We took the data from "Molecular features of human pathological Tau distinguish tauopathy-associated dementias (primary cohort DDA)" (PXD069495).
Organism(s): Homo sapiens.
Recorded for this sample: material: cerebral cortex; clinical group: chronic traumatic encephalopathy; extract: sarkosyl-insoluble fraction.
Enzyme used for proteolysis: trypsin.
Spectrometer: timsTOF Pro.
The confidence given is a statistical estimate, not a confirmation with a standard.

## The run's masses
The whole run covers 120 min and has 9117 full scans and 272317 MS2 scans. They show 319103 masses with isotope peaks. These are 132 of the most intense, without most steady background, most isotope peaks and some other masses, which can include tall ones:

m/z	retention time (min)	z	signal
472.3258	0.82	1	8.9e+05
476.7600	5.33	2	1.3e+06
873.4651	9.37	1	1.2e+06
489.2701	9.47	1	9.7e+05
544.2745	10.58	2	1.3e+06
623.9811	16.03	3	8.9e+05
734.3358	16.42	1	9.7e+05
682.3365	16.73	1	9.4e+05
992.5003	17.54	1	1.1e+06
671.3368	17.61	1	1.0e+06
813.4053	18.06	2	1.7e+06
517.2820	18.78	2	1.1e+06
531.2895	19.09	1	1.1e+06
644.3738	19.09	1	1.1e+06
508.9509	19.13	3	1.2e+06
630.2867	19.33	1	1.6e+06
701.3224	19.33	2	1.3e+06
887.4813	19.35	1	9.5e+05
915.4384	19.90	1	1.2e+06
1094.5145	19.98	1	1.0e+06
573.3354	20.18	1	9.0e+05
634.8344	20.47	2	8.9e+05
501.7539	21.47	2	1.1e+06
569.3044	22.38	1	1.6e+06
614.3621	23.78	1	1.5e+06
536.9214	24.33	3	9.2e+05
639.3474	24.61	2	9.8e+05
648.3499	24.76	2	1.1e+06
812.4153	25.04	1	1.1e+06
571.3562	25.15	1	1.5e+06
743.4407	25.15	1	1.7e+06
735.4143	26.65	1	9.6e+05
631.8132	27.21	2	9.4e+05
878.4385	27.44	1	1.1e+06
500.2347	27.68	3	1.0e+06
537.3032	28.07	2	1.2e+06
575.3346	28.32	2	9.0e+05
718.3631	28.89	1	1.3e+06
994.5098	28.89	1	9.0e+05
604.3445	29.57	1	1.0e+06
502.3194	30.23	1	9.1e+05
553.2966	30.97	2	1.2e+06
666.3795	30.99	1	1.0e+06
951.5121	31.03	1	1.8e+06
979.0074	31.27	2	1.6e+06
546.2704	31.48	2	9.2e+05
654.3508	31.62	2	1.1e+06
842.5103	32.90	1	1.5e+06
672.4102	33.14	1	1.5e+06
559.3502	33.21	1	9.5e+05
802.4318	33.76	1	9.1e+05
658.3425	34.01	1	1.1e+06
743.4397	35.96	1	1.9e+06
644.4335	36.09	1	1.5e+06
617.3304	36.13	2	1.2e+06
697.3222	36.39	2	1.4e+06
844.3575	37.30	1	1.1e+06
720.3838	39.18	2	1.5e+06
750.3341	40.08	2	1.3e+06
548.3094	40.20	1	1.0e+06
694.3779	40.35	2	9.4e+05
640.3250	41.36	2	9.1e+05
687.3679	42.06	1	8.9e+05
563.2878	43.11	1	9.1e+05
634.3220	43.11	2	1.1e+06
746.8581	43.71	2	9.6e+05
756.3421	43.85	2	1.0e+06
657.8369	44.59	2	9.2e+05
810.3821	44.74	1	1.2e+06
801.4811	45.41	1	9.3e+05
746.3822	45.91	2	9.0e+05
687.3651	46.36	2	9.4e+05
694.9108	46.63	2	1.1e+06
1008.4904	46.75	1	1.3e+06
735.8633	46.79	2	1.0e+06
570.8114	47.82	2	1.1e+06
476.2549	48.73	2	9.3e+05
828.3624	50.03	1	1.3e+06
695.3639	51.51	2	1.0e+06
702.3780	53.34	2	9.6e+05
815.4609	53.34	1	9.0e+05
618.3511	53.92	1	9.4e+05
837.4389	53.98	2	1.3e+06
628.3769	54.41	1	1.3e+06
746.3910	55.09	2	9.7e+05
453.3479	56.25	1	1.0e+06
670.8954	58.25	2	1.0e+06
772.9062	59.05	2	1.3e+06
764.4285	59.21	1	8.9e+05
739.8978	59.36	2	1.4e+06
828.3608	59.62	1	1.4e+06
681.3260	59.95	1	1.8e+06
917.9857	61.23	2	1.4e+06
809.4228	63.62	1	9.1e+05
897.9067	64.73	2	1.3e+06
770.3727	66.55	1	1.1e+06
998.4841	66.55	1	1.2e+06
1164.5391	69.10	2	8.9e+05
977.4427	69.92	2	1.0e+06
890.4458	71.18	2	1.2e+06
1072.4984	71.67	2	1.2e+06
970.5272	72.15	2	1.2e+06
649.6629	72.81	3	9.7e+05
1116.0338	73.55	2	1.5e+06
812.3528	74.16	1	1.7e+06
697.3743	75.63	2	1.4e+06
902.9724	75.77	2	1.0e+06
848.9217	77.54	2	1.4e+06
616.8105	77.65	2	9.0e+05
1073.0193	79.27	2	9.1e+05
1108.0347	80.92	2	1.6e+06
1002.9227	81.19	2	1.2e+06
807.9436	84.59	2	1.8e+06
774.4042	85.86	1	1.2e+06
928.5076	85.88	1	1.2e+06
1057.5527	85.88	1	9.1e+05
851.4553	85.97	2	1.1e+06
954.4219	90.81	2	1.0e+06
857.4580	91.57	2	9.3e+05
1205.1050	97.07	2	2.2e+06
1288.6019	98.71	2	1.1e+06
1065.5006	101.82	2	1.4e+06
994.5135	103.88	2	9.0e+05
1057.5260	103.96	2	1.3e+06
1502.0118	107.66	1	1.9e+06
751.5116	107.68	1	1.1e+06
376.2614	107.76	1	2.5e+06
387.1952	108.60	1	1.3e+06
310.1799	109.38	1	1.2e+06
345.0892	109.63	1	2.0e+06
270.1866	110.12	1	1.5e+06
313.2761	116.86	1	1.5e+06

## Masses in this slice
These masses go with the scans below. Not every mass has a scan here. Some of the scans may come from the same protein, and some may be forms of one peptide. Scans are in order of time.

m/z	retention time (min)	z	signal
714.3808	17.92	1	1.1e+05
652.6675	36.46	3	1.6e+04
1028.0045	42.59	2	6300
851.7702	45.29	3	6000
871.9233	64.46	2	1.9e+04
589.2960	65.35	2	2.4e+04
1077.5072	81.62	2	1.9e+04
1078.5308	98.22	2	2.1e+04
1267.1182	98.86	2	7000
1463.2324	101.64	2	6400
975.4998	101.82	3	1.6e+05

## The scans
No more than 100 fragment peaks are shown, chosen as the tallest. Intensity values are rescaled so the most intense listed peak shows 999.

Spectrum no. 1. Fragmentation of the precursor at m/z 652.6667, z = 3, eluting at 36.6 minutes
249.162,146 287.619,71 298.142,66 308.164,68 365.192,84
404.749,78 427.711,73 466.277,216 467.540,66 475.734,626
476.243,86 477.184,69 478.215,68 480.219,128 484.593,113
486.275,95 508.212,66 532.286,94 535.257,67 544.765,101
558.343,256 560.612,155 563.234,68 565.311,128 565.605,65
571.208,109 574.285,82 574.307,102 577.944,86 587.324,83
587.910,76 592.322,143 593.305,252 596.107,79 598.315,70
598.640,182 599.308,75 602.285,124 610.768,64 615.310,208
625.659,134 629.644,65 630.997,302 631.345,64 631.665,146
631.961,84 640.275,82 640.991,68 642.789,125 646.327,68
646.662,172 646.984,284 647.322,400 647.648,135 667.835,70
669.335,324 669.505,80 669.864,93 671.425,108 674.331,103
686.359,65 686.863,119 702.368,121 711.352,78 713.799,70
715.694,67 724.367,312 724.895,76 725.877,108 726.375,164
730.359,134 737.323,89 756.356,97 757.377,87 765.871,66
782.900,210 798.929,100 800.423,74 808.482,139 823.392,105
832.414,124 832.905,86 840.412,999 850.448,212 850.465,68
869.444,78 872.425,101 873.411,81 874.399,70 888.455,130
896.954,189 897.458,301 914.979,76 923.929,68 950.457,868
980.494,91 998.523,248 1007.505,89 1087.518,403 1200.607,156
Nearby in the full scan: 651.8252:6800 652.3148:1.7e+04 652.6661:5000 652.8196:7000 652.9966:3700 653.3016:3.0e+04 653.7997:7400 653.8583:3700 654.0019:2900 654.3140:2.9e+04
Fragment annotation: 249.162 = a2 | 365.192 = int NIH | 466.277 = y3 | 475.734 = y7^2 | 480.219 = int DNIH | 535.257 = y8-H2O^2 | 560.612 = y13^3 | 602.285 = b5-NH3 | 646.662 = precursor-H2O^3 | 646.984 = precursor-NH3^3 | 647.322 = precursor-NH3^3 isotope | 669.335 = y10^2 | 724.367 = y5 | 725.877 = y11^2 | 726.375 = y11^2 isotope | 782.900 = y12^2 | 840.412 = y13^2 | 869.444 = b7 | 896.954 = y14^2 | 897.458 = y14^2 isotope | 950.457 = y7 | 1087.518 = y8 | 1200.607 = y9
Peptide call: YLDNIHLHPEEEKYR, very strong
Source protein: UBX domain-containing protein 6 (UBXN6, Q9BZV1)

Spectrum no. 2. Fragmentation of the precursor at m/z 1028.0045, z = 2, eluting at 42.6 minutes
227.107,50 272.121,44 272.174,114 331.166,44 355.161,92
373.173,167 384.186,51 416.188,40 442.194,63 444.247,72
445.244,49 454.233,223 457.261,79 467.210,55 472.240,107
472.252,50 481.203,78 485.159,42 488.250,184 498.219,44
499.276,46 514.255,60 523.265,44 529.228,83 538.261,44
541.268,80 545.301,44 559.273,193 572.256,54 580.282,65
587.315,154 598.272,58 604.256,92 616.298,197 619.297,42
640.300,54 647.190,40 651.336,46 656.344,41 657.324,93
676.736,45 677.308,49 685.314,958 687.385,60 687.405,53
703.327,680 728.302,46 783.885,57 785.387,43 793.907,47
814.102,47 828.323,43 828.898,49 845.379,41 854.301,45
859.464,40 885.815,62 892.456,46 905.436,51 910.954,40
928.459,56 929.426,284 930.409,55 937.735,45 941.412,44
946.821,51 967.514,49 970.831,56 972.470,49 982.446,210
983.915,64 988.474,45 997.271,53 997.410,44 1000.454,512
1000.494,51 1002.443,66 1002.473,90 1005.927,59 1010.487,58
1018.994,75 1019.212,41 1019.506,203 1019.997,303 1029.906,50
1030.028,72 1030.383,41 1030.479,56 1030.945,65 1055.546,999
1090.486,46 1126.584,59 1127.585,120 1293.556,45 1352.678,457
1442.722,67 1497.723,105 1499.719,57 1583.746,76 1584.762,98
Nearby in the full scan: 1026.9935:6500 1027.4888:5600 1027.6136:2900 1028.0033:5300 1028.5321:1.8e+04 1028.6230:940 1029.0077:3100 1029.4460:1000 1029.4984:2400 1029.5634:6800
Fragment annotation: 272.121 = b3 | 272.174 = y2 | 355.161 = b4-H2O | 373.173 = b4 | 384.186 = y3-NH3 | 444.247 = a5 | 454.233 = b5-H2O | 472.240 = b5 | 488.250 = y4 | 541.268 = b6-H2O | 559.273 = b6 | 587.315 = y5 | 598.272 = b7-H2O | 616.298 = b7 | 685.314 = b8-H2O | 703.327 = b8 | 783.885 = y16-NH3^2 | 892.456 = y18^2 | 929.426 = b10 | 972.470 = a11 | 982.446 = b11-H2O | 1000.454 = b11 | 1018.994 = precursor-H2O^2 | 1019.506 = precursor-NH3^2 | 1055.546 = y10 | 1126.584 = y11 | 1352.678 = y13 | 1583.746 = y16 | 1584.762 = y16 isotope
Peptide call: AEATVSGSPEAPGTNVVSEPR, very strong
Source protein: UBX domain-containing protein 6 (UBXN6, Q9BZV1)

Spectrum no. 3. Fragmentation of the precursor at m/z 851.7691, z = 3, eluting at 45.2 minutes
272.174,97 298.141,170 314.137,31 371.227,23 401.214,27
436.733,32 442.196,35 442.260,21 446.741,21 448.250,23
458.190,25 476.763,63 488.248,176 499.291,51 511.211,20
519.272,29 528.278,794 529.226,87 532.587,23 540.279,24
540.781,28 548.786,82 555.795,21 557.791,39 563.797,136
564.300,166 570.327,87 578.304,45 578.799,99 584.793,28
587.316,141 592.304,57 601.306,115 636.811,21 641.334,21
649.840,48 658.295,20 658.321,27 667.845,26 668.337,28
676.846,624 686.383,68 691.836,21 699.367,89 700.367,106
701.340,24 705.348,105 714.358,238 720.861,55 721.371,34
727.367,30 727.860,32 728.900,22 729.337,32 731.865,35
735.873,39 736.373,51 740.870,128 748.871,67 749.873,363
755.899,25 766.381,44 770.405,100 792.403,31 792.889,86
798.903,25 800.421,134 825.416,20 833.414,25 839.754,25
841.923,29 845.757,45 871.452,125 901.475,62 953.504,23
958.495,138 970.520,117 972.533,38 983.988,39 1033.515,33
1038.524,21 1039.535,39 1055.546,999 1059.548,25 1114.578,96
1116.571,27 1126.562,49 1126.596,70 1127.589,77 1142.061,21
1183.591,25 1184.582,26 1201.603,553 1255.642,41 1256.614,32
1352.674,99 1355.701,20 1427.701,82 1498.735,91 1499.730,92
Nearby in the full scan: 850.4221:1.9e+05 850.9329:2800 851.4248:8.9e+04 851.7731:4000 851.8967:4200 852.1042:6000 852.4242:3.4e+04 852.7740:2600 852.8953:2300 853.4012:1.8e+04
Compared with scan 2, the neutral mass is about 498.29 Da heavier. Recurring here: scan 2's y2, y4, y5, y10, y11 and y13. Shifted by that mass: that scan's b3 to 770.405 (b7 here), b4 to 871.452 (b8 here), b5 to 970.520 (b9 here), b7 to 1114.578 (b11 here), b8 to 1201.603 (b12 here).
Fragment annotation: 272.174 = y2 | 298.141 = int PEA | 314.137 = int SPE | 371.227 = b3 | 401.214 = y3 | 476.763 = b9-H2O^2 | 488.248 = y4 | 499.291 = b4 | 519.272 = y10-H2O^2 | 528.278 = y10^2 | 548.786 = b11-H2O^2 | 557.791 = b11^2 | 563.797 = y11^2 | 564.300 = y11^2 isotope | 570.327 = b5 | 587.316 = y5 | 592.304 = b12-H2O^2 | 601.306 = b12^2 | 649.840 = b13^2 | 667.845 = y13-H2O^2 | 668.337 = y13-NH3^2 | 676.846 = y13^2 | 686.383 = y6 | 699.367 = b6 | 705.348 = b14-H2O^2 | 714.358 = b14^2 | 740.870 = b15-H2O^2 | 748.871 = y15^2 | 749.873 = b15^2 | 770.405 = b7 | 800.421 = y7 | 833.414 = y17-NH3^2 | 841.923 = y17^2 | 845.757 = precursor-H2O^3 | 871.452 = b8 | 901.475 = y8 | 953.504 = b9-NH3 | 958.495 = y9 | 970.520 = b9 | 983.988 = b20^2 | 1033.515 = b21^2 | 1038.524 = y10-NH3 | 1039.535 = b10-H2O | 1055.546 = y10 | 1114.578 = b11 | 1126.596 = y11 | 1183.591 = b12-H2O | 1184.582 = b12-NH3 | 1201.603 = b12 | 1255.642 = y12 | 1352.674 = y13 | 1427.701 = b14 | 1498.735 = b15 | 1499.730 = b15 isotope
Peptide call: KELQAEATVSGSPEAPGTNVVSEPR, very strong
Source protein: UBX domain-containing protein 6 (UBXN6, Q9BZV1)

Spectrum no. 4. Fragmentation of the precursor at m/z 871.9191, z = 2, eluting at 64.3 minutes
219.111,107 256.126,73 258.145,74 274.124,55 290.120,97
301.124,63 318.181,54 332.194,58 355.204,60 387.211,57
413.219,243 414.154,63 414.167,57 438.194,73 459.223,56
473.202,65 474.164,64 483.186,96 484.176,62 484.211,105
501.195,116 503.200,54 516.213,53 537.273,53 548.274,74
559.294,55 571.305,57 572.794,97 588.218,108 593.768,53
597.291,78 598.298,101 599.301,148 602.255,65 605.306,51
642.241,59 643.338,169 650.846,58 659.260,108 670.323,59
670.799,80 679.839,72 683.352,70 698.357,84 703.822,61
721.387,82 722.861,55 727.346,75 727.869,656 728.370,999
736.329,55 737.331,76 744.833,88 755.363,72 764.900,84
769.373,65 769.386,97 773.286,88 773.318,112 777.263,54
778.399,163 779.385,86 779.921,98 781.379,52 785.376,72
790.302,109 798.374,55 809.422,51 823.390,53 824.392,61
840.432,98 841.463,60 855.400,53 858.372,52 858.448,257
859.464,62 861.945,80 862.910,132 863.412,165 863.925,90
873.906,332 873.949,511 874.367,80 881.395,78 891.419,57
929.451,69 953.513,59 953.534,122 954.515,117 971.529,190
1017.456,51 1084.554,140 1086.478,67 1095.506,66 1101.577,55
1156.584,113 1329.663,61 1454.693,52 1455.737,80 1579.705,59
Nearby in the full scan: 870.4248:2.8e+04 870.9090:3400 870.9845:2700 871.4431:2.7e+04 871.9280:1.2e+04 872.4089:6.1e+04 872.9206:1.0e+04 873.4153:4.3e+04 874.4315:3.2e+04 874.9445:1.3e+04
Fragment annotation: 258.145 = y2-H2O | 413.219 = y3 | 414.167 = b4 | 483.186 = b5-H2O | 484.176 = b5-NH3 | 501.195 = b5 | 588.218 = b6 | 599.301 = y4 | 642.241 = b7-NH3 | 659.260 = b7 | 727.346 = y5 | 773.286 = b8-NH3 | 790.302 = b8 | 823.390 = y14^2 | 840.432 = y6 | 862.910 = precursor-H2O^2 | 863.412 = precursor-NH3^2 | 953.513 = y7 | 1084.554 = y8 | 1329.663 = y11 | 1579.705 = b14-NH3
Peptide call: PSDNSSAMLLQWHEK, very strong
Source protein: Actin-related protein 2/3 complex subunit 5 (ARPC5, O15511)

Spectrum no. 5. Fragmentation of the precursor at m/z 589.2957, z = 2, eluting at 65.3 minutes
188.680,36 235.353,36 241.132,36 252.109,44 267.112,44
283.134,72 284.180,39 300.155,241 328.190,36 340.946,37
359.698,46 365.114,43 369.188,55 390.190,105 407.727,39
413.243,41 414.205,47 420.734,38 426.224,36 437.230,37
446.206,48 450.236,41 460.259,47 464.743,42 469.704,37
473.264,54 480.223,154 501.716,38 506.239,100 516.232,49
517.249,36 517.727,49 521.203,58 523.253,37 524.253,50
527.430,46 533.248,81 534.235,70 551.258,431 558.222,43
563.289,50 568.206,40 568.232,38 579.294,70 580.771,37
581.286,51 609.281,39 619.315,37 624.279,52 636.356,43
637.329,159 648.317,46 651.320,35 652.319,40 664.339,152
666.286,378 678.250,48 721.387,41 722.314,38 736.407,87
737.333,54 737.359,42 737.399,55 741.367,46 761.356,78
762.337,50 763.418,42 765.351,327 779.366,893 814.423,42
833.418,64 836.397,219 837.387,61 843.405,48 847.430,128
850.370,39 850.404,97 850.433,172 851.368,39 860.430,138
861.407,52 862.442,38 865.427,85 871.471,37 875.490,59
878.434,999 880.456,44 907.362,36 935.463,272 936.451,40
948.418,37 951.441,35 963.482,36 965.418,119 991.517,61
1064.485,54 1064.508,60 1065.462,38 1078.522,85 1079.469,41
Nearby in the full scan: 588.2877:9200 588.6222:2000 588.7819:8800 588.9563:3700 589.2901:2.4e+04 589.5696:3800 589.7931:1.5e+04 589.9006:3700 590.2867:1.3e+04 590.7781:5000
Fragment annotation: no assignments
Peptide call: unidentified

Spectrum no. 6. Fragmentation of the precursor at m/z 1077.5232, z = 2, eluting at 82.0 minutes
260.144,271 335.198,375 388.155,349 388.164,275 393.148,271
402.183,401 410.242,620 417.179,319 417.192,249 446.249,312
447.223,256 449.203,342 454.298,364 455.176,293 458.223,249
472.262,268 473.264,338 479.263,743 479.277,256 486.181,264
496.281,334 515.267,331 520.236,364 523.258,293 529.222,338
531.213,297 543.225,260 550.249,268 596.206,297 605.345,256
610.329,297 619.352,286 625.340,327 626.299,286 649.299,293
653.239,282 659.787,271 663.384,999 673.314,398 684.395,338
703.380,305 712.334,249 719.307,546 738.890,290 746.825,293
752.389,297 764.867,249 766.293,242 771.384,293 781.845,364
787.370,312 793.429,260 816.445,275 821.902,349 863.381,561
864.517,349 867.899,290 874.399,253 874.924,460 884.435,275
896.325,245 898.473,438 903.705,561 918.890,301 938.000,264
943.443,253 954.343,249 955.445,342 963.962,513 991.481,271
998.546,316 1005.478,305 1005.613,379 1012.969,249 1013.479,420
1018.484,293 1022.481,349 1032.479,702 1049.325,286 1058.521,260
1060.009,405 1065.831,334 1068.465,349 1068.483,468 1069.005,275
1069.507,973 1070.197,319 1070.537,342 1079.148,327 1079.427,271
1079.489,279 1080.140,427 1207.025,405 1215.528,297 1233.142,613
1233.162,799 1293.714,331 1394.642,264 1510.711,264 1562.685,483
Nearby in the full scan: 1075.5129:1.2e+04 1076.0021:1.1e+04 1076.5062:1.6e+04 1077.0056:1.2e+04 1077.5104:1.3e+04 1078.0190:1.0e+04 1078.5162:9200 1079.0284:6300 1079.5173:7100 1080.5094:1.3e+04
Fragment annotation: 402.183 = b3 | 479.263 = y4 | 515.267 = b4 | 626.299 = b5-H2O | 663.384 = y6 | 781.845 = b13^2 | 955.445 = y16-NH3^2 | 963.962 = y16^2 | 1068.483 = b9 | 1069.005 = precursor-NH3^2 | 1215.528 = b10 | 1510.711 = y13 | 1562.685 = b13
Peptide call: INC(pam)LEGTHEFFEAIGFQK, very strong
Source protein: UBX domain-containing protein 6 (UBXN6, Q9BZV1)

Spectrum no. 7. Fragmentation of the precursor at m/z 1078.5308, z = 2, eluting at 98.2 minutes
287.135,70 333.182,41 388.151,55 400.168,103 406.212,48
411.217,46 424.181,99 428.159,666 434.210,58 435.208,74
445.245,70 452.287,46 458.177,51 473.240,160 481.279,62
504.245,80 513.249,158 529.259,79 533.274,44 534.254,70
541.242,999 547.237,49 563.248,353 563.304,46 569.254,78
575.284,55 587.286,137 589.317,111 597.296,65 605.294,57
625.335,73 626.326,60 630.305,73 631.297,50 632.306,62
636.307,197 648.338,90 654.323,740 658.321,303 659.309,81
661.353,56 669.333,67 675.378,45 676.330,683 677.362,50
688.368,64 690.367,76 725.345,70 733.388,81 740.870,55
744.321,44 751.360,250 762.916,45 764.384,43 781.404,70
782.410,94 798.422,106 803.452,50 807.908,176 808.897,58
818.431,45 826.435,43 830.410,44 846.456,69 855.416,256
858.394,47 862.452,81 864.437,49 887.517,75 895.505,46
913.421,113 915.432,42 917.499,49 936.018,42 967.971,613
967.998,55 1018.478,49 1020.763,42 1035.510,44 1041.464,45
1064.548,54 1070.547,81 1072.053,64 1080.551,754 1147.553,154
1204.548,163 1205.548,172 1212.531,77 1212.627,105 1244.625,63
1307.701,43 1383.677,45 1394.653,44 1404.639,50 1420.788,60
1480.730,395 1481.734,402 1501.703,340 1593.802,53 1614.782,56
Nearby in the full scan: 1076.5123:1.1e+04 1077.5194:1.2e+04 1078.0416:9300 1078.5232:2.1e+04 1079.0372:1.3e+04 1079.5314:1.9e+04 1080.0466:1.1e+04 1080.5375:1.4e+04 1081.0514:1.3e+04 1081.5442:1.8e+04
Fragment annotation: 287.135 = b3 | 434.210 = b4 | 563.248 = b5 | 589.317 = y5 | 648.338 = a6 | 658.321 = b6-H2O | 659.309 = b6-NH3 | 676.330 = b6 | 690.367 = y6 | 740.870 = y13^2 | 803.452 = y7 | 830.410 = b8 | 917.499 = y8 | 1064.548 = y9 | 1383.677 = y12 | 1480.730 = y13 | 1481.734 = y13 isotope | 1593.802 = y14
Peptide call: ASQFELPGDFFNLTAEEIK, very strong
Source protein: UBX domain-containing protein 6 (UBXN6, Q9BZV1)

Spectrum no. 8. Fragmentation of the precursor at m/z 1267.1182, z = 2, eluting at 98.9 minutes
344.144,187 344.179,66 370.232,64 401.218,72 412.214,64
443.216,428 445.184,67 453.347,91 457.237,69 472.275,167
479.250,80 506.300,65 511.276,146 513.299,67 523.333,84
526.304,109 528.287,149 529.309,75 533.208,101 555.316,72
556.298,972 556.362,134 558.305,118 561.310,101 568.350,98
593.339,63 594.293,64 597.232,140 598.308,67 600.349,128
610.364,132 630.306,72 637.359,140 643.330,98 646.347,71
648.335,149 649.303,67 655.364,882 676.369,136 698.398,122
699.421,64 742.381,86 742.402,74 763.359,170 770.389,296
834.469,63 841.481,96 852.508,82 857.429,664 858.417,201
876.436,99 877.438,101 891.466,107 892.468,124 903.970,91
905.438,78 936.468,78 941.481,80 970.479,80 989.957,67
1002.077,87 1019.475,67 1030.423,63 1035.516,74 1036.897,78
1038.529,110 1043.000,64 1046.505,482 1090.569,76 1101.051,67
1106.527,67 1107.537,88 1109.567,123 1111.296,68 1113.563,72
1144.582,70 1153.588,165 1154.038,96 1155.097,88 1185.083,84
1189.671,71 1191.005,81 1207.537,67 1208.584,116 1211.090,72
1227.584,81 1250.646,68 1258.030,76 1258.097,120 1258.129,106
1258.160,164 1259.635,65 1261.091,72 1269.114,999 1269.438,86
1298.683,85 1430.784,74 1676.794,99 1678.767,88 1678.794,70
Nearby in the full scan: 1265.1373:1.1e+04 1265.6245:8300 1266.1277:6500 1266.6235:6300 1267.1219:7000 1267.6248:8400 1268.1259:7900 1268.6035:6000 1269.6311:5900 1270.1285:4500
Fragment annotation: 344.144 = b3 | 344.179 = int TEL | 443.216 = b4 | 556.298 = b5 | 561.310 = y4 | 637.359 = b6-H2O | 648.335 = y5 | 655.364 = b6 | 763.359 = y6 | 770.389 = b7 | 857.429 = b8 | 876.436 = y7 | 877.438 = y7 isotope | 936.468 = b9-H2O | 1106.527 = y9 | 1107.537 = y9 isotope | 1227.584 = b12 | 1258.097 = precursor-H2O^2 | 1676.794 = y15
Peptide call: DDLVLVDSPGTDVTTELDSWIDK, very strong
Source protein: Mitofusin-1 (MFN1, Q8IWA4)
Probably mixed in: NLSPVVSNELLEQAFSQFGPVEK/2 at m/z 1266.66, with 472.275 = y4 | 676.369 = y6 | 1038.529 = y9 | 1109.567 = y10

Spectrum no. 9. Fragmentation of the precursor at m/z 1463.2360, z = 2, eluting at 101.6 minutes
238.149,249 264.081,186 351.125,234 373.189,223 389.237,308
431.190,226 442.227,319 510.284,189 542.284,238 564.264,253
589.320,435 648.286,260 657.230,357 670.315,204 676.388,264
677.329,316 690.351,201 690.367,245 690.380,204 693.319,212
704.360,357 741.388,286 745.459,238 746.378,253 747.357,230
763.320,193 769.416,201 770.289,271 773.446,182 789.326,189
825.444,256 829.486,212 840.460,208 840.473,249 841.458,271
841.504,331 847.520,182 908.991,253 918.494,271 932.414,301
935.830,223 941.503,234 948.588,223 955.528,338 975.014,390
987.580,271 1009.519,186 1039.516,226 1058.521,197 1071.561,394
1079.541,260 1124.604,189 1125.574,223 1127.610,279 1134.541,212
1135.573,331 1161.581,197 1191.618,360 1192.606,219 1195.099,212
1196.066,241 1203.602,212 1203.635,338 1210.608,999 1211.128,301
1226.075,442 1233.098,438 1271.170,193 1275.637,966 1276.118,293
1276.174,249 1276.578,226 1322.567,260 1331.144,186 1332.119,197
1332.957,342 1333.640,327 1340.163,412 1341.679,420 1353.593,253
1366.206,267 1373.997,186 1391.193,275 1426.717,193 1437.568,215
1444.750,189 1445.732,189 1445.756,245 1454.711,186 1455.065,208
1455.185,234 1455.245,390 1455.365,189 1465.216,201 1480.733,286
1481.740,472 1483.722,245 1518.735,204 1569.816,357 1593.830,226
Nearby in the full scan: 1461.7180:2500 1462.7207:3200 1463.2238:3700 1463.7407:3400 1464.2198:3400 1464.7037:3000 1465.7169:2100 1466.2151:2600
Fragment annotation: 389.237 = y3 | 589.320 = y5 | 690.367 = y6 | 769.416 = b7 | 840.460 = b8 | 1039.516 = b10-NH3 | 1135.573 = y20^2 | 1203.602 = b11 | 1276.118 = y23^2 | 1331.144 = y24-H2O^2 | 1340.163 = y24^2 | 1445.732 = b13 | 1454.711 = precursor-NH3^2 | 1480.733 = y13 | 1481.740 = y13 isotope | 1593.830 = y14
Peptide call: VFQPSPLASQ(deam)FELPGDFFNLTAEEIK, very weak; VFQ(deam)PSPLASQFELPGDFFNLTAEEIK, very weak; VFQPSPLASQFELPGDFFN(deam)LTAEEIK, very weak
The peaks do not settle the modification site.
Source protein: UBX domain-containing protein 6 (UBXN6, Q9BZV1), if the peptide is right

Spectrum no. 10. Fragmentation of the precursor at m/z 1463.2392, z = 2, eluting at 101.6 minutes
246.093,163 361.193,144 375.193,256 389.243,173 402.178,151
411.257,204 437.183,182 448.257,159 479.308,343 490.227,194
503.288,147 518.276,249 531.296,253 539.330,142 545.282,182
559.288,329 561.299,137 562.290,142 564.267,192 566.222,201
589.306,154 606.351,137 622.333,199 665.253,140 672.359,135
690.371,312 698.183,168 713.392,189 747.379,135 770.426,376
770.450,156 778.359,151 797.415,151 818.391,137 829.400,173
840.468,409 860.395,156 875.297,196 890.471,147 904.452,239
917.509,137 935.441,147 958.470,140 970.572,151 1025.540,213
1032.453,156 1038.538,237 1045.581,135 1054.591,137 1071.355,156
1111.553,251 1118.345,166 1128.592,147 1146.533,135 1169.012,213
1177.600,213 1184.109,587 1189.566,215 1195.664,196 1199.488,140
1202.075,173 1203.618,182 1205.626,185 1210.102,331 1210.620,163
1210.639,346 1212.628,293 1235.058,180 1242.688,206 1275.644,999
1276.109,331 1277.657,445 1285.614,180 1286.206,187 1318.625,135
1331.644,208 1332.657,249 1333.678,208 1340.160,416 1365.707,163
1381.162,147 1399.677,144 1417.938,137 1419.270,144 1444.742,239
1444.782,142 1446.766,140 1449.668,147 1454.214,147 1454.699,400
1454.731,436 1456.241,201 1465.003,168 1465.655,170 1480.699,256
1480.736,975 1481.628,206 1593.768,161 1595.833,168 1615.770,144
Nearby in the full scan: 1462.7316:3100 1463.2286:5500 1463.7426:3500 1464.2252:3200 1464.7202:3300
Against scan 7, this peptide measures about 769.42 Da heavier. The peaks in common include that scan's y6, y8 and y13. Moved by the same mass: scan 7's b4 to 1203.618 (b11 here), b5 to 1332.657 (b12 here).
Fragment annotation: 389.243 = y3 | 518.276 = y4 | 531.296 = a5 | 559.288 = b5 | 672.359 = y6-H2O | 690.371 = y6 | 797.415 = y14^2 | 840.468 = b8 | 917.509 = y8 | 1038.538 = b10-H2O | 1184.109 = y21^2 | 1203.618 = b11 | 1276.109 = y23^2 | 1331.644 = y24-NH3^2 | 1332.657 = b12 | 1340.160 = y24^2 | 1454.214 = precursor-H2O^2 | 1454.731 = precursor-NH3^2 | 1480.736 = y13
Peptide call: VFQPSPLASQ(deam)FELPGDFFNLTAEEIK, weak; VFQPSPLASQFELPGDFFNLTAEEIK at M+1, very weak
A deamidated peptide is hard to tell from a heavier isotope of the unmodified one.
Source protein: UBX domain-containing protein 6 (UBXN6, Q9BZV1), if the peptide is right

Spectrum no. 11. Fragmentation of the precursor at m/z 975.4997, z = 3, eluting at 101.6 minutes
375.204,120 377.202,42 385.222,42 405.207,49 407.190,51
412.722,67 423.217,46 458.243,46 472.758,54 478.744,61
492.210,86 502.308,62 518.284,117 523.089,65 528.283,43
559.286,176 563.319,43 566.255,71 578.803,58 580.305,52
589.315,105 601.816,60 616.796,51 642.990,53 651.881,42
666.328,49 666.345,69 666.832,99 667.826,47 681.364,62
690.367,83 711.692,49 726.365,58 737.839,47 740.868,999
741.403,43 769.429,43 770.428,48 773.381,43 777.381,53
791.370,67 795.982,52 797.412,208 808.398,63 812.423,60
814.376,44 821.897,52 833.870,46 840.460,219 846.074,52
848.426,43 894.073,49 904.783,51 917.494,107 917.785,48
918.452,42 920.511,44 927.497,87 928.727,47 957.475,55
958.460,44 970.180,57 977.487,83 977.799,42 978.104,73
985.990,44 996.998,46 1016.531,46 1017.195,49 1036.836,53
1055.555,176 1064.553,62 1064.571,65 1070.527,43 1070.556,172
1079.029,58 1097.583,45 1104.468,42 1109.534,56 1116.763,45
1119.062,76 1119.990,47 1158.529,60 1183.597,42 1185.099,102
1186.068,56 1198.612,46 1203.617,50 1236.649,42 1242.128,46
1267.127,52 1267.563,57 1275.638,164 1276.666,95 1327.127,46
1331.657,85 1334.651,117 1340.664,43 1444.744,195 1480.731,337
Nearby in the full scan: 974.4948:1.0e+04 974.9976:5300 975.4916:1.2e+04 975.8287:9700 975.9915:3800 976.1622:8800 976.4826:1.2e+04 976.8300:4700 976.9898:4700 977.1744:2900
Against scan 7, the neutral mass is about 768.43 Da heavier. The peaks in common include scan 7's y5, y6, y8, y9, y13 and y13^2. Shifted by that mass: that scan's b3 to 1055.555 (b10 here), b5 to 1331.657 (b12 here), b6 to 1444.744 (b13 here).
Fragment annotation: 375.204 = b3 | 492.210 = int SQFE | 518.284 = y4 | 559.286 = b5 | 589.315 = y5 | 690.367 = y6 | 740.868 = y13^2 | 769.429 = b7 | 797.412 = y14^2 | 840.460 = b8 | 917.494 = y8 | 927.497 = b9 | 1055.555 = b10 | 1064.571 = y9 | 1183.597 = y21^2 | 1267.127 = y23-NH3^2 | 1275.638 = y23^2 | 1331.657 = b12 | 1444.744 = b13 | 1480.731 = y13
Peptide call: VFQPSPLASQFELPGDFFNLTAEEIK, very strong
Source protein: UBX domain-containing protein 6 (UBXN6, Q9BZV1)

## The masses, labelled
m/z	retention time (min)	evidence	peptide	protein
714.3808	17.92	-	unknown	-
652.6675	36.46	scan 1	YLDNIHLHPEEEKYR	UBXN6
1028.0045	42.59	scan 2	AEATVSGSPEAPGTNVVSEPR	UBXN6
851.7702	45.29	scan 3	KELQAEATVSGSPEAPGTNVVSEPR	UBXN6
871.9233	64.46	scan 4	PSDNSSAMLLQWHEK	ARPC5
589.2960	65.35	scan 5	unknown	-
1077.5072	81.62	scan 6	INC(pam)LEGTHEFFEAIGFQK	UBXN6
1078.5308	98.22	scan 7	ASQFELPGDFFNLTAEEIK	UBXN6
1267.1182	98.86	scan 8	DDLVLVDSPGTDVTTELDSWIDK	MFN1
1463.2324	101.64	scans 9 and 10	VFQPSPLASQ(deam)FELPGDFFNLTAEEIK (uncertain)	UBXN6, if the peptide is right
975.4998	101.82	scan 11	VFQPSPLASQFELPGDFFNLTAEEIK	UBXN6

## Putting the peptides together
- Scans 1, 2, 3, 6, 7 and 11: 6 peptides of UBX domain-containing protein 6 (UBXN6, Q9BZV1). These scans cover residues 85-109, 181-195, 208-225 and 276-301 of its 441 residues. Scans 9 and 10 may belong here too.